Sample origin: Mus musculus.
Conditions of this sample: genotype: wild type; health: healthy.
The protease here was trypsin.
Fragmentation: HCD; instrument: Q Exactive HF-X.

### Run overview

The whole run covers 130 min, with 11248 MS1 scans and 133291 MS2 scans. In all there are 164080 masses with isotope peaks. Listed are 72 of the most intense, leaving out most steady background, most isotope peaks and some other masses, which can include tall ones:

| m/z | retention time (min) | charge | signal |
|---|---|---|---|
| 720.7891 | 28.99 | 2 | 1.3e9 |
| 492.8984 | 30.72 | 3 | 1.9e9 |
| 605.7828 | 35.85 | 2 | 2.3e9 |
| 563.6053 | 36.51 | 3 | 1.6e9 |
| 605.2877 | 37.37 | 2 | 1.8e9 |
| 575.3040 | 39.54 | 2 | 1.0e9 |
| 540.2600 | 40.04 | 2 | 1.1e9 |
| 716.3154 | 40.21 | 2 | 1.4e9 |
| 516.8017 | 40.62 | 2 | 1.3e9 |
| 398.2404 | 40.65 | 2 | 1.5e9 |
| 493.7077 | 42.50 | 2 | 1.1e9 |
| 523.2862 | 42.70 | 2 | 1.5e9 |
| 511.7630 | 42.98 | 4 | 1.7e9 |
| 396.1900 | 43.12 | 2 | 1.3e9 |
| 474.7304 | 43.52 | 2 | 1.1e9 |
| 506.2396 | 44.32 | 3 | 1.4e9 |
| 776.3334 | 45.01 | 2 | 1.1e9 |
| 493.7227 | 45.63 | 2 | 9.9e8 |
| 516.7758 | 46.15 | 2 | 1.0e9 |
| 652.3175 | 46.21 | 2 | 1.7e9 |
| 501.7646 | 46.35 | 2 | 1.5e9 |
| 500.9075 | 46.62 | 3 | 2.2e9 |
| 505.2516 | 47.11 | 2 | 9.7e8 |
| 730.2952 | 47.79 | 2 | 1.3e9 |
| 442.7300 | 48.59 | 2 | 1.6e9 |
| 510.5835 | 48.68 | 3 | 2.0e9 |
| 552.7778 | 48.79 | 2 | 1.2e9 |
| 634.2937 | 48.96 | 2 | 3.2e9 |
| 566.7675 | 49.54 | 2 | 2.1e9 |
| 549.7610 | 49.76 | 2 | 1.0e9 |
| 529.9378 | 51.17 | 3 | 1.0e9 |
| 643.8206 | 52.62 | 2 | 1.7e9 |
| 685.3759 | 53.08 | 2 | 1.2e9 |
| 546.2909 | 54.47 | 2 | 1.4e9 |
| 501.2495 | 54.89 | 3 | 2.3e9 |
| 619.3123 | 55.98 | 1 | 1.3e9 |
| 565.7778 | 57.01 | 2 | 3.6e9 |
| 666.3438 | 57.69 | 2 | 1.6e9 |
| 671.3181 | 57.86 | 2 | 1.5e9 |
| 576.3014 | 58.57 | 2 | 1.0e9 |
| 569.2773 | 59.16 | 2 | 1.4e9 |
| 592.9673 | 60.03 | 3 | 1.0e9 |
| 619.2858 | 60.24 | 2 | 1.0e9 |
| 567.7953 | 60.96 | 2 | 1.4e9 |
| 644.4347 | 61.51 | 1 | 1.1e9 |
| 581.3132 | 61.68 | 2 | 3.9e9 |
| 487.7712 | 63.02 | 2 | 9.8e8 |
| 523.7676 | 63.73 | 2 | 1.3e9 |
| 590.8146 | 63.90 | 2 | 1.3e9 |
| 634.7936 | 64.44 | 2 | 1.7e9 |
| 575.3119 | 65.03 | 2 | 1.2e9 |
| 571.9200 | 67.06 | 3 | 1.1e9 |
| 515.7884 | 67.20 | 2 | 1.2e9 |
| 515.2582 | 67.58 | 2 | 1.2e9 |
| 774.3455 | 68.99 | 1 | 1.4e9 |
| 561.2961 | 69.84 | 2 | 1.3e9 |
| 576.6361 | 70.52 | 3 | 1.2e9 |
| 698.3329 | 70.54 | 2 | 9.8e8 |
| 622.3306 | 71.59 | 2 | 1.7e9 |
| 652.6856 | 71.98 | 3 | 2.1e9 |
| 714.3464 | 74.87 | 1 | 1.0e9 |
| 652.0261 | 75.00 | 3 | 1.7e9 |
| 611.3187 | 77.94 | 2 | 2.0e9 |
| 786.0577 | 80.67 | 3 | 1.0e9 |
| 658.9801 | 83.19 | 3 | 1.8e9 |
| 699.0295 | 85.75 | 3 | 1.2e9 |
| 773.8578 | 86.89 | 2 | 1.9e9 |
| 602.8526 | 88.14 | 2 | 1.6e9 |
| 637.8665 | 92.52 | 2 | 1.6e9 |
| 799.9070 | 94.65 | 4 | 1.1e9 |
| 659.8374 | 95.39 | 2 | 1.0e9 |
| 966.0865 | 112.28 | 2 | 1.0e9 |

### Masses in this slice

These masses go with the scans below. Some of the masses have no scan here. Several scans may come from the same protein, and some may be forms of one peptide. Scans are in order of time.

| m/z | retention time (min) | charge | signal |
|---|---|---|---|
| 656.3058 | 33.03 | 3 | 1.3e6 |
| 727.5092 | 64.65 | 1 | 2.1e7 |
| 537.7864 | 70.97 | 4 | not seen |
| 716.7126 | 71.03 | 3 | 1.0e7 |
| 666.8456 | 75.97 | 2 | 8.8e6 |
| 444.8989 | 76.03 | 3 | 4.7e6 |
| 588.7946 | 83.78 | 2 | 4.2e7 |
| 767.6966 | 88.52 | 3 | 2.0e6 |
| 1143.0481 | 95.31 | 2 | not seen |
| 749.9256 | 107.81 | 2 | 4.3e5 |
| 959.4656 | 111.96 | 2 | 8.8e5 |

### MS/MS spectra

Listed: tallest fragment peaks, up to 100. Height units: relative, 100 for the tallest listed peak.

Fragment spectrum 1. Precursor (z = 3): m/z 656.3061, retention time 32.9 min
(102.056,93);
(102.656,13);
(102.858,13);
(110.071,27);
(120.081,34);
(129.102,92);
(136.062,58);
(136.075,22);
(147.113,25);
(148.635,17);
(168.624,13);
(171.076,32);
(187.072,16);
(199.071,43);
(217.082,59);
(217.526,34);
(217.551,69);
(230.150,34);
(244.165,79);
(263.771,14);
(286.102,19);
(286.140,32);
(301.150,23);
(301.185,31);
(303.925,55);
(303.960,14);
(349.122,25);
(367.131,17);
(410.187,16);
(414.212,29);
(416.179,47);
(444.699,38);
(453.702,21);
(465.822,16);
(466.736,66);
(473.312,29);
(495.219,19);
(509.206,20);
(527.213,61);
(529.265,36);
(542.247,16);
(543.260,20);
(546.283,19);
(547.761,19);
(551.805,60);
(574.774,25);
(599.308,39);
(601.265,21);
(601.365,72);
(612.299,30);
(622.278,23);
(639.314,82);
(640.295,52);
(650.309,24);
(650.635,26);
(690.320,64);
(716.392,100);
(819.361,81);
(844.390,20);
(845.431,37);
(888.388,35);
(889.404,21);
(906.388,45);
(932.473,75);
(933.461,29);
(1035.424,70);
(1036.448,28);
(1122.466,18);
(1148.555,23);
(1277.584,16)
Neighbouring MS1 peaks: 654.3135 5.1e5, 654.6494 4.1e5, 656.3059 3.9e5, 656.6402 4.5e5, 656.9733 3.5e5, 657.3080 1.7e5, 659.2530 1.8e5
Candidates, best first:
  ERAEGFESESEDGATKPK [99%]
Source protein: Ankyrin-2 (Ank2, Q8C8R3)
Peak identities: [(147.11, "y1 +K"), (244.17, "y2 +P"), (473.31, "y4 +TK"), (601.37, "y6 +GA"), (301.19, "y6 2+"), (716.39, "y7 +D"), (845.43, "y8 +E"), (932.47, "y9 +S"), (466.74, "y9 2+"), (1148.56, "y11 +SE"), (574.77, "y11 2+"), (1277.58, "y12 +E"), (543.26, "b5"), (690.32, "b6 +F"), (819.36, "b7 +E"), (410.19, "b7 2+"), (906.39, "b8 +S"), (453.70, "b8 2+"), (1035.42, "b9 +E"), (1122.47, "b10 +S"), (129.10, "y1-H2O"), (414.21, "y8-H2O 2+"), (888.39, "b8-H2O"), (444.70, "b8-H2O 2+"), (102.06, "a1"), (650.31, "p-H2O 3+"), (650.64, "p-NH3 3+"), (187.07, "internal EG"), (199.07, "internal ES-H2O"), (217.08, "internal ES"), (230.15, "internal TK"), (120.08, "immonium F")]

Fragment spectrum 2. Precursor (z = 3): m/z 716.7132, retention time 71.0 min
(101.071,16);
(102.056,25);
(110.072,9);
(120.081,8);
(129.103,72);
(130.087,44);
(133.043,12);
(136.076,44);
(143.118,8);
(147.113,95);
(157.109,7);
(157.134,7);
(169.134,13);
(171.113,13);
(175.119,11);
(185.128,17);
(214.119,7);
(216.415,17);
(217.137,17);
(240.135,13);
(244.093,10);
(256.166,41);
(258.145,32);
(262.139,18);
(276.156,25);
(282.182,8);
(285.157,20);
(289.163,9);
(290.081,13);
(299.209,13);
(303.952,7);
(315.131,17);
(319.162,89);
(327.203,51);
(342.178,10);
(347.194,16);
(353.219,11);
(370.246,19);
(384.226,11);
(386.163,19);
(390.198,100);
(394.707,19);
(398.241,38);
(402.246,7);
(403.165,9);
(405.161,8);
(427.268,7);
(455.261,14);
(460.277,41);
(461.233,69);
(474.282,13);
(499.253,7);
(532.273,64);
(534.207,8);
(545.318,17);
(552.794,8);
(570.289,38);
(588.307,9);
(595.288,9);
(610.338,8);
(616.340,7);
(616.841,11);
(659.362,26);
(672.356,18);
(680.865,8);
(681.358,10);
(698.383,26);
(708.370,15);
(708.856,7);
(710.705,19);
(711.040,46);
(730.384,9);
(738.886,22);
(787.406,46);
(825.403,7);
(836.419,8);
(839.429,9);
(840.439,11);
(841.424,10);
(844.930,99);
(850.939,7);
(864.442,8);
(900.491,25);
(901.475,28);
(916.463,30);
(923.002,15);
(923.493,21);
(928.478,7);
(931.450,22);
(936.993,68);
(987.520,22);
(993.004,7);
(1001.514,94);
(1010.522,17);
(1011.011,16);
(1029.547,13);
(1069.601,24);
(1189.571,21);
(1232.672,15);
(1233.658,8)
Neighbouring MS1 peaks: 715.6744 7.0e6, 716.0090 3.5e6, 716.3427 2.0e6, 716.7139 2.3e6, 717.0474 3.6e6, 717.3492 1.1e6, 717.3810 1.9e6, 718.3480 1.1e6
Candidates, best first:
  RGFLANEQYGALRPDLAEK [99%]
Source protein: 5'(3')-deoxyribonucleotidase, cytosolic type (Nt5c, Q9JM14)
Peak identities: [(147.11, "y1 +K"), (276.16, "y2 +E"), (347.19, "y3 +A"), (460.28, "y4 +L"), (672.36, "y6 +PD"), (1069.60, "y10"), (1232.67, "y11 +Y"), (616.84, "y11 2+"), (680.87, "y12 2+ +Q"), (474.28, "b4"), (545.32, "b5 +A"), (659.36, "b6 +N"), (394.71, "b7 2+ +E"), (916.46, "b8 +Q"), (738.89, "b13 2+"), (787.41, "b14 2+ +P"), (844.93, "b15 2+ +D"), (901.48, "b16 2+ +L"), (936.99, "b17 2+ +A"), (1001.51, "b18 2+ +E"), (129.10, "y1-H2O"), (130.09, "y1-NH3"), (258.15, "y2-H2O"), (987.52, "y18-H2O 2+"), (1189.57, "b11-H2O"), (595.29, "b11-H2O 2+"), (730.38, "b13-NH3 2+"), (836.42, "b15-NH3 2+"), (928.48, "b17-NH3 2+"), (993.00, "b18-NH3 2+"), (710.71, "p-H2O 3+"), (711.04, "p-NH3 3+"), (157.13, "internal LA-CO"), (185.13, "internal LA"), (244.09, "internal NE"), (315.13, "internal ANE"), (101.07, "immonium Q"), (102.06, "immonium E"), (120.08, "immonium F"), (136.08, "immonium Y")]
Apparently also in the isolation window: LMC[Carbamidomethyl]ELGNDVINR, charge 2, m/z 717.35; its peaks: y1 175.12, y2 289.16, y3 402.25, b3 405.16, b4 534.21, y5 616.34, y8 900.49

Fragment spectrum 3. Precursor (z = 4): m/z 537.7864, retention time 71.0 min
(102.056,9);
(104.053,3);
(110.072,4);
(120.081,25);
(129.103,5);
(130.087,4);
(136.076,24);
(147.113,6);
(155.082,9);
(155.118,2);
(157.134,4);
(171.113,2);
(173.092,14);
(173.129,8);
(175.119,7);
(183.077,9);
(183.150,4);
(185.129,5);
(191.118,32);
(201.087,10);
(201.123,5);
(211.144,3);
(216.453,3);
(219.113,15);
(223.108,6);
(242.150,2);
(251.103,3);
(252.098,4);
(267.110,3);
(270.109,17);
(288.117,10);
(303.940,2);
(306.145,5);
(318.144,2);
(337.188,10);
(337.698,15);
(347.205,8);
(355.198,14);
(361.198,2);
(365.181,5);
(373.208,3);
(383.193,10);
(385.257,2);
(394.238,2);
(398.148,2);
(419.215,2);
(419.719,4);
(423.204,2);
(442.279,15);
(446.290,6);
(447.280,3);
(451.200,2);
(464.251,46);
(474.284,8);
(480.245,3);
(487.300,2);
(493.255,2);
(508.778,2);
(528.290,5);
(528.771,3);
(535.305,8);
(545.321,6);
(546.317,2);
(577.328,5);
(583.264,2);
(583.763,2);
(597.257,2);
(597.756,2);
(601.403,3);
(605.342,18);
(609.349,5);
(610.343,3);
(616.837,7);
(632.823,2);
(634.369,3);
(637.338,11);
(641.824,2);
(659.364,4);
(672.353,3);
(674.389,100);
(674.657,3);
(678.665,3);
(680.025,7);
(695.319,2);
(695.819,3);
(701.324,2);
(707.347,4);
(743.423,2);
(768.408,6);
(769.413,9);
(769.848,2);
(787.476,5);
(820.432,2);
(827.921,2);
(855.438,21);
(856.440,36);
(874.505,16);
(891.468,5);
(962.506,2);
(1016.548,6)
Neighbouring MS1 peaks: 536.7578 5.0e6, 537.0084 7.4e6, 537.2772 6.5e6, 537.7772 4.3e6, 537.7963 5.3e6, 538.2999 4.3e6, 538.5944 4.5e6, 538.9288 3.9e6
The same neutral mass as scan 2, in a different charge state and at about the same time. Shared peaks include that scan's b4, b5, b6, y1, y6 and y11 2+.
Candidates, best first:
  RGFLANEQYGALRPDLAEK [90%]
Source protein: 5'(3')-deoxyribonucleotidase, cytosolic type (Nt5c, Q9JM14)
Peak identities: [(147.11, "y1 +K"), (672.35, "y6"), (535.31, "y10 2+"), (616.84, "y11 2+ +Y"), (361.20, "b3 +RGF"), (474.28, "b4 +L"), (545.32, "b5 +A"), (659.36, "b6 +N"), (129.10, "y1-H2O"), (130.09, "y1-NH3"), (528.29, "b5-NH3"), (446.29, "a4"), (102.06, "immonium E"), (120.08, "immonium F"), (136.08, "immonium Y")]
Apparently also in the isolation window: AFSYYGPLR, charge 2, m/z 537.28; its peaks: y1 175.12, b2 219.11, b3 306.15, y3 385.26, y4 442.28, y5 605.34, y6 768.41, y7 855.44

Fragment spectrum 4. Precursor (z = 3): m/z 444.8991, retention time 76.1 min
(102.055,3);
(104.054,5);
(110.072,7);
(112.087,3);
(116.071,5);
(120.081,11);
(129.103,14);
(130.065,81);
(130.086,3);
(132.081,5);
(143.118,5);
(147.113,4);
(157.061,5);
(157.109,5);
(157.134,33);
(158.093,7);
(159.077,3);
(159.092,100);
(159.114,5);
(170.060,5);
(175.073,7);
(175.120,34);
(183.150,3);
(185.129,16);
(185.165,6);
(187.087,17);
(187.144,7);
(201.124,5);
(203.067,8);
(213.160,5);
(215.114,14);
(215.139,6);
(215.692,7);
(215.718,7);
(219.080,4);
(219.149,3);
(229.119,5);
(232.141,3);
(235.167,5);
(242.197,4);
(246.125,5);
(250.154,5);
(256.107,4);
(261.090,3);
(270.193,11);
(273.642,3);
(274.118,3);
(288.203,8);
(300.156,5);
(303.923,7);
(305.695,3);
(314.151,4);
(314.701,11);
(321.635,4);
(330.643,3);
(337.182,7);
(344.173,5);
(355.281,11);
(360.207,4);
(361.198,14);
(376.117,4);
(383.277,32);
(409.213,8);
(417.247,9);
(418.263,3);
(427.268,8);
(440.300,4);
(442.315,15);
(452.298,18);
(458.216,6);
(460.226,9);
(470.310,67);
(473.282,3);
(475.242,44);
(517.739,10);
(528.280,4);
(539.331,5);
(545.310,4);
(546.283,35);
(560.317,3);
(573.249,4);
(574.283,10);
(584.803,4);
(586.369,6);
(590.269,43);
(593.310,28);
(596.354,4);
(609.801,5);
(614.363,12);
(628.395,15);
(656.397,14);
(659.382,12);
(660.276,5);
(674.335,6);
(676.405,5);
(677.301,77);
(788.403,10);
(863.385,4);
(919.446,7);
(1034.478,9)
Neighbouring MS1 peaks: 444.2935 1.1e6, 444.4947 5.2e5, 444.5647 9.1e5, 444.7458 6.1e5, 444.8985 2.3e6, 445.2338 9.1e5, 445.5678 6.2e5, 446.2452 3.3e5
Candidates, best first:
  RLLSWSDNWR [99%]
Source protein: 5'(3')-deoxyribonucleotidase, cytosolic type (Nt5c, Q9JM14)
Peak identities: [(175.12, "y1 +R"), (361.20, "y2 +W"), (475.24, "y3 +N"), (590.27, "y4 +D"), (677.30, "y5 +S"), (863.39, "y6 +W"), (270.19, "b2 +RL"), (383.28, "b3 +L"), (470.31, "b4 +S"), (157.11, "y1-H2O"), (158.09, "y1-NH3"), (344.17, "y2-NH3"), (458.22, "y3-NH3"), (660.28, "y5-NH3"), (330.64, "y5-NH3 2+"), (452.30, "b4-H2O"), (242.20, "a2"), (355.28, "a3"), (442.32, "a4"), (175.07, "internal SD-CO"), (201.12, "internal LS"), (203.07, "internal SD"), (246.13, "internal SW-CO"), (256.11, "internal SW-H2O"), (274.12, "internal SW"), (112.09, "immonium R-NH3"), (159.09, "immonium W")]
Apparently also in the isolation window: LALDMEIHAYR, charge 3, m/z 444.57; its peaks: b2 185.13, y4 546.28, y6 788.40, y7 919.45, y8 1034.48

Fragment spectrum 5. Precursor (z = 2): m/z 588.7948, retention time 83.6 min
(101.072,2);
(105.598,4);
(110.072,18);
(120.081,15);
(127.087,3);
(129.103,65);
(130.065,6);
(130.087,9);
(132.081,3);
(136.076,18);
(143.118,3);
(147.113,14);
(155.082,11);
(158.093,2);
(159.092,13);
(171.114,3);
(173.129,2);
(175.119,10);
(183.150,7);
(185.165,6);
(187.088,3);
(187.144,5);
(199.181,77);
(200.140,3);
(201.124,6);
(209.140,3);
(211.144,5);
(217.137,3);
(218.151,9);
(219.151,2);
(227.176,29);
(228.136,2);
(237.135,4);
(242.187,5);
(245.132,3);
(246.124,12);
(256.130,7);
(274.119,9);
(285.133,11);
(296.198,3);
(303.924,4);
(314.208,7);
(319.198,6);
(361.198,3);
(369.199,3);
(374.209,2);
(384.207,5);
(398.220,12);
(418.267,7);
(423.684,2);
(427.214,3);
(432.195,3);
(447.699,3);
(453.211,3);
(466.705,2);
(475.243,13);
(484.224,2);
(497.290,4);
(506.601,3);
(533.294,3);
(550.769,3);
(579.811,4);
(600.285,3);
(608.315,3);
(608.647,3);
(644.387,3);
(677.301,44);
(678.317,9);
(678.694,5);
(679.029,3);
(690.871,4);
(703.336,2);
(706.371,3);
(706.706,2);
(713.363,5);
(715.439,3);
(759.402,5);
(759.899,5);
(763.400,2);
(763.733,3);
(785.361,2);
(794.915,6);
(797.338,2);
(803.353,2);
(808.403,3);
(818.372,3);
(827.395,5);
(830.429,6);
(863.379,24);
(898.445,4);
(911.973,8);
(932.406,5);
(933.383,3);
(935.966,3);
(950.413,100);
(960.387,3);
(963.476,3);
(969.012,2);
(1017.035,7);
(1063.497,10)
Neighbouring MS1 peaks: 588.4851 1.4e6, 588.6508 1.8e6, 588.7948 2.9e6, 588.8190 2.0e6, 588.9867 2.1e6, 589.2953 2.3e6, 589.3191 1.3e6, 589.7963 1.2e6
Compared with scan 4, the neutral mass is about 156.10 Da lighter. Recurring here: that scan's y1, y2, y3, y5 and y6. Shifted by that mass: scan 4's b3 to 227.18 (b2 here), b4 to 314.21 (b3 here).
Candidates, best first:
  LLSWSDNWR [99%]
Source protein: 5'(3')-deoxyribonucleotidase, cytosolic type (Nt5c, Q9JM14)
Peak identities: [(175.12, "y1 +R"), (361.20, "y2 +W"), (475.24, "y3 +N"), (677.30, "y5 +SD"), (863.38, "y6 +W"), (432.20, "y6 2+"), (950.41, "y7 +S"), (1063.50, "y8 +L"), (227.18, "b2 +LL"), (314.21, "b3 +S"), (158.09, "y1-NH3"), (423.68, "y6-NH3 2+"), (932.41, "y7-H2O"), (933.38, "y7-NH3"), (466.71, "y7-H2O 2+"), (296.20, "b3-H2O"), (199.18, "a2"), (173.13, "internal LS-CO"), (201.12, "internal LS"), (246.12, "internal SW-CO"), (274.12, "internal SW"), (159.09, "immonium W")]
Apparently also in the isolation window: IFHVTDNAVIKPGTPLYAAHFRPGQYVDVTAK, charge 6, m/z 588.48; its peaks: y1 147.11, y2 218.15, y3 319.20, b3 398.22, y4 418.27, b4 497.29, y5 533.29, b6 713.36, b8 898.45

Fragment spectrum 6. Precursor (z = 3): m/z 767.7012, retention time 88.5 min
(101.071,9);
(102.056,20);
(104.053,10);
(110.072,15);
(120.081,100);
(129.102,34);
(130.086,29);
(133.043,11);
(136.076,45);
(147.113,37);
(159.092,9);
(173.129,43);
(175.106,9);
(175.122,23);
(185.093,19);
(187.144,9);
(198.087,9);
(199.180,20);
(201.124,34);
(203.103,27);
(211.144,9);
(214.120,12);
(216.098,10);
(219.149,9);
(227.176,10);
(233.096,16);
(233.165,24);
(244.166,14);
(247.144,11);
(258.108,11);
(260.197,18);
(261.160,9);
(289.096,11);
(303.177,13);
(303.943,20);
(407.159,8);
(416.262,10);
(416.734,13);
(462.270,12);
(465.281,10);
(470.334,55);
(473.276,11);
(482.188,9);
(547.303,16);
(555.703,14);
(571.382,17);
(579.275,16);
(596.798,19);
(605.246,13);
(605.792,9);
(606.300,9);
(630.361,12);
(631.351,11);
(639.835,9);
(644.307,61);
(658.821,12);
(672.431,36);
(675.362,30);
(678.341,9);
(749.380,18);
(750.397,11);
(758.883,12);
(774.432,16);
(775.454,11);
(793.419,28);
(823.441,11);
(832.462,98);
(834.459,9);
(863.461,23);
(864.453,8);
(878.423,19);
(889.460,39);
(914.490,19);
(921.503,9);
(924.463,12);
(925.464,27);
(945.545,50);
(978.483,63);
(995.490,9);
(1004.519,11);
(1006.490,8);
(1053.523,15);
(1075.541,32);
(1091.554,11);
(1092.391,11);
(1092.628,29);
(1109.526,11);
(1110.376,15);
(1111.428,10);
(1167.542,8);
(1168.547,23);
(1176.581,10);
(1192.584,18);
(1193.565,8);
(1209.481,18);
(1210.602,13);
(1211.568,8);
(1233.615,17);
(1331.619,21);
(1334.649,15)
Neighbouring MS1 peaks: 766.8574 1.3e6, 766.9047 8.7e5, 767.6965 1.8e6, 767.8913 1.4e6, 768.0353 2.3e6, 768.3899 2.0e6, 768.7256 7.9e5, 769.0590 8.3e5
Candidates, best first:
  EMNDM[Oxidation]KDTEVFIC[Carbamidomethyl]TTPLLK [75%]
  EM[Oxidation]NDMKDTEVFIC[Carbamidomethyl]TTPLLK [25%]
Too few site-determining ions to place the modification firmly.
Source protein: 5'(3')-deoxyribonucleotidase, cytosolic type (Nt5c, Q9JM14)
Peak identities for the first candidate: [(147.11, "y1 +K"), (260.20, "y2 +L"), (187.14, "y3 2+ +L"), (470.33, "y4 +P"), (571.38, "y5 +T"), (672.43, "y6 +T"), (832.46, "y7 +C[Carbamidomethyl]"), (416.73, "y7 2+"), (945.55, "y8 +I"), (473.28, "y8 2+"), (555.70, "b9 2+"), (1209.48, "b10 +V"), (605.25, "b10 2+"), (129.10, "y1-H2O"), (130.09, "y1-NH3"), (1092.39, "b9-H2O"), (102.06, "a1"), (233.10, "a2"), (104.05, "immonium M"), (120.08, "immonium F"), (133.04, "immonium C(cam)")]
Apparently also in the isolation window: SLTGTWDVQMLQR, charge 2, m/z 767.89; its peaks: b2 201.12, y2 303.18, y3 416.26, y4 547.30, y5 675.36, y6 774.43, y7 889.46, y8 1075.54, y9 1176.58, y11 1334.65

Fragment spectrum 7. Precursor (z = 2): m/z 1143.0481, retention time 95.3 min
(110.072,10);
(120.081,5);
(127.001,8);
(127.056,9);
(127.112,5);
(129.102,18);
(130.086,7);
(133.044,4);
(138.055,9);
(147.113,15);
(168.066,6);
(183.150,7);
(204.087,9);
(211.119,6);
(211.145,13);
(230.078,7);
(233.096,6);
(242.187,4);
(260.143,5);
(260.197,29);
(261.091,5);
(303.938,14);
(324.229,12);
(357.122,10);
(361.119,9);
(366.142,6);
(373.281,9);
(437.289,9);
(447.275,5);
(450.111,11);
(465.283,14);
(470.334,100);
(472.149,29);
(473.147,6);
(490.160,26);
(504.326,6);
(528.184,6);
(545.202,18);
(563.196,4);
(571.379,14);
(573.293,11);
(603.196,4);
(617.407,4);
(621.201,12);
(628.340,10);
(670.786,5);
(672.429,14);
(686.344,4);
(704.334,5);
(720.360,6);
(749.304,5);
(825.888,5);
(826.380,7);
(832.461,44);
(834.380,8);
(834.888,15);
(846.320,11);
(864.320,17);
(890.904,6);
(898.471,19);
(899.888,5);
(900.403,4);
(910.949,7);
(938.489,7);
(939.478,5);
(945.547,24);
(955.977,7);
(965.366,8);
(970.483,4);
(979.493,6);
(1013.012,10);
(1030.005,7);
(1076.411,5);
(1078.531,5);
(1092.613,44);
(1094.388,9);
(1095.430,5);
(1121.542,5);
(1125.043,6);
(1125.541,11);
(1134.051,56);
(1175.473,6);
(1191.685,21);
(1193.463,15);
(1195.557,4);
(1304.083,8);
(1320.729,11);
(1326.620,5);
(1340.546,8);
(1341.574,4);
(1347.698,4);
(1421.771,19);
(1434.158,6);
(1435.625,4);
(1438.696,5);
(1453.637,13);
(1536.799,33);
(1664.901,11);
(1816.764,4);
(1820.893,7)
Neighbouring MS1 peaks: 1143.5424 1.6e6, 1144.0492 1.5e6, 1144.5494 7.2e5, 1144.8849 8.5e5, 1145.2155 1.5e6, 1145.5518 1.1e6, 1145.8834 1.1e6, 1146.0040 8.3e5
Candidates, best first:
  EMNDMKDTEVFIC[Carbamidomethyl]TTPLLK [99%]
Source protein: 5'(3')-deoxyribonucleotidase, cytosolic type (Nt5c, Q9JM14)
Peak identities: [(147.11, "y1 +K"), (260.20, "y2 +L"), (373.28, "y3 +L"), (470.33, "y4 +P"), (571.38, "y5 +T"), (672.43, "y6 +T"), (832.46, "y7 +C[Carbamidomethyl]"), (945.55, "y8 +I"), (1092.61, "y9 +F"), (1191.69, "y10 +V"), (1320.73, "y11 +E"), (1421.77, "y12 +T"), (1536.80, "y13 +D"), (1664.90, "y14 +K"), (898.47, "y15 2+ +M"), (955.98, "y16 2+ +D"), (1013.01, "y17 2+ +N"), (1078.53, "y18 2+ +M"), (261.09, "b2 +EM"), (490.16, "b4 +ND"), (621.20, "b5 +M"), (749.30, "b6 +K"), (864.32, "b7 +D"), (965.37, "b8 +T"), (1340.55, "b11 +EVF"), (670.79, "b11 2+"), (1453.64, "b12 +I"), (129.10, "y1-H2O"), (130.09, "y1-NH3"), (242.19, "y2-H2O"), (357.12, "b3-H2O"), (472.15, "b4-H2O"), (603.20, "b5-H2O"), (846.32, "b7-H2O"), (1076.41, "b9-H2O"), (1175.47, "b10-H2O"), (1435.63, "b12-H2O"), (233.10, "a2"), (1134.05, "p-H2O 2+"), (183.15, "internal PL-CO"), (211.15, "internal PL"), (230.08, "internal ND"), (260.14, "internal MK"), (324.23, "internal PLL"), (361.12, "internal MND"), (120.08, "immonium F"), (133.04, "immonium C(cam)")]

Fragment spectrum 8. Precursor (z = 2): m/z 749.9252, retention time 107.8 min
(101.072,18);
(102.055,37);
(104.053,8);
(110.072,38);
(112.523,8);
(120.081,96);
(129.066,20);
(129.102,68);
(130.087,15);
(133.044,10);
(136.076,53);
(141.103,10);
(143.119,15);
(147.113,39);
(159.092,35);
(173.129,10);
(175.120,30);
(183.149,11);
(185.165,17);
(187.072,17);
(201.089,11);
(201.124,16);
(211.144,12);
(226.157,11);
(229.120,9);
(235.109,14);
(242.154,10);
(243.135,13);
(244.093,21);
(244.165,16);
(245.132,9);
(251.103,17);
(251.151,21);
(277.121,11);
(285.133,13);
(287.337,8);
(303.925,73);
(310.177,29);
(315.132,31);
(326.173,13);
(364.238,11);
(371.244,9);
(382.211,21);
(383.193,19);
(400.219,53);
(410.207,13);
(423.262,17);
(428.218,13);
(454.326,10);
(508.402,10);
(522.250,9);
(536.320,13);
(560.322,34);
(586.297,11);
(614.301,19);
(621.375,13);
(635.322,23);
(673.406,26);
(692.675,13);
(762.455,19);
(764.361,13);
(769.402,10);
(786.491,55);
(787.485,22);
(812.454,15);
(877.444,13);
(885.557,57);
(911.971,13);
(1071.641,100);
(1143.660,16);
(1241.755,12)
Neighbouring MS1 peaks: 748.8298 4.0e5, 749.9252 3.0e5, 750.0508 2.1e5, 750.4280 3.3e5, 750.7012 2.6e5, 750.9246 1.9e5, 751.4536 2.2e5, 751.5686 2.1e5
Candidates, best first:
  AGEGLWVILHLYK [99%]
Source protein: Phosducin-like protein 3 (Pdcl3, Q8BVF2)
Peak identities: [(147.11, "y1 +K"), (310.18, "y2 +Y"), (423.26, "y3 +L"), (560.32, "y4 +H"), (673.41, "y5 +L"), (786.49, "y6 +I"), (885.56, "y7 +V"), (1071.64, "y8 +W"), (536.32, "y8 2+"), (1241.76, "y10 +GL"), (621.38, "y10 2+"), (129.07, "b2 +AG"), (315.13, "b4 +EG"), (428.22, "b5 +L"), (614.30, "b6 +W"), (129.10, "y1-H2O"), (130.09, "y1-NH3"), (410.21, "b5-H2O"), (101.07, "a2"), (400.22, "a5"), (586.30, "a6"), (187.07, "internal GE"), (244.09, "internal GEG"), (251.15, "internal LH"), (364.24, "internal ILH"), (102.06, "immonium E"), (110.07, "immonium H"), (136.08, "immonium Y"), (159.09, "immonium W")]

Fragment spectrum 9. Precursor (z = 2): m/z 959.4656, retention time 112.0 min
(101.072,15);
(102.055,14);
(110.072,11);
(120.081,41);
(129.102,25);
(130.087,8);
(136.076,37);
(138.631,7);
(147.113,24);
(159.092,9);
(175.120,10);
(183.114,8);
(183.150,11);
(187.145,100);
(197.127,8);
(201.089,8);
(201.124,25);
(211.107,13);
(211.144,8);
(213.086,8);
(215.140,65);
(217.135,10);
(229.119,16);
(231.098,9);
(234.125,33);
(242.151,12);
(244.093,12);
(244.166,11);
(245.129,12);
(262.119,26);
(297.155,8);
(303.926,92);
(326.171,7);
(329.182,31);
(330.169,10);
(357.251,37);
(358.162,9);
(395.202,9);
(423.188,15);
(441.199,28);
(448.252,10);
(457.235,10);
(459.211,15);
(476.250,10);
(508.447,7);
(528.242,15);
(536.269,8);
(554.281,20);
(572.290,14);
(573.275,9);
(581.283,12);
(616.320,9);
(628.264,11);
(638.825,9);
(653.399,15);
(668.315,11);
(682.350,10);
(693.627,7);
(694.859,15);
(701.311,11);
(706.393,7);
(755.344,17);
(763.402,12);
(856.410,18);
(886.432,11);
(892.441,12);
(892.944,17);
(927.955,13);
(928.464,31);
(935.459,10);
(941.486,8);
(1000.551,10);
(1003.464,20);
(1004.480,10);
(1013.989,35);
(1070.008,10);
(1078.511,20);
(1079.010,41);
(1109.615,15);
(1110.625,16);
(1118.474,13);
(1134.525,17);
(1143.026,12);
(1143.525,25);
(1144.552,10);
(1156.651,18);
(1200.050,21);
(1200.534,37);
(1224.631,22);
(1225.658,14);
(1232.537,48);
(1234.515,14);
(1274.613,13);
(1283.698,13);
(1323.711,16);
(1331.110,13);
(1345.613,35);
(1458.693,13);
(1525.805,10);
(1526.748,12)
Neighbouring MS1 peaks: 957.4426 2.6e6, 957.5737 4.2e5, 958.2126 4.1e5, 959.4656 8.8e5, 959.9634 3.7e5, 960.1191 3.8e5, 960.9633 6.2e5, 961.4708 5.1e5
Candidates, best first:
  EVETLINDFTSSWGYR as its M+1 isotope [90%]
Source protein: Mucin-4 (Muc4, Q8JZM8)
Peak identities: [(175.12, "y1 +R"), (395.20, "y3 +GY"), (581.28, "y4 +W"), (668.32, "y5 +S"), (755.34, "y6 +S"), (856.41, "y7 +T"), (1003.46, "y8 +F"), (1118.47, "y9 +D"), (1232.54, "y10 +N"), (1345.61, "y11 +I"), (1458.69, "y12 +L"), (229.12, "b2 +EV"), (358.16, "b3 +E"), (459.21, "b4 +T"), (572.29, "b5 +L"), (211.11, "b2-H2O"), (441.20, "b4-H2O"), (554.28, "b5-H2O"), (1144.55, "b10-H2O"), (102.06, "a1"), (201.12, "a2"), (330.17, "a3"), (423.19, "internal FTSS"), (120.08, "immonium F"), (136.08, "immonium Y"), (159.09, "immonium W")]

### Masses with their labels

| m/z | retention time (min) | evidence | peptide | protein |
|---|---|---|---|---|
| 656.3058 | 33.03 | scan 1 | ERAEGFESESEDGATKPK | Ank2 |
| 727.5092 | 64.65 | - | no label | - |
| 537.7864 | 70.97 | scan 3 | RGFLANEQYGALRPDLAEK | Nt5c |
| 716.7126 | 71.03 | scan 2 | RGFLANEQYGALRPDLAEK | Nt5c |
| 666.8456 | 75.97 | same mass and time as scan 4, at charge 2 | RLLSWSDNWR | Nt5c |
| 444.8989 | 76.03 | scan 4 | RLLSWSDNWR | Nt5c |
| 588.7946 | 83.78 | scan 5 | LLSWSDNWR | Nt5c |
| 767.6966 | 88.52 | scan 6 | EMNDM[Oxidation]KDTEVFIC[Carbamidomethyl]TTPLLK (site uncertain) | Nt5c |
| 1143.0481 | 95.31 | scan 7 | EMNDMKDTEVFIC[Carbamidomethyl]TTPLLK | Nt5c |
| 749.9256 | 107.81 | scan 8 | AGEGLWVILHLYK | Pdcl3 |
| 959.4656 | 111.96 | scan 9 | EVETLINDFTSSWGYR as its M+1 isotope | Muc4 |

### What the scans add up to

- Scans 2, 3, 4, 5, 6 and 7: 4 peptides of 5'(3')-deoxyribonucleotidase, cytosolic type (Nt5c, Q9JM14). These scans cover residues 44-62, 88-106 and 181-190 of its 200 residues.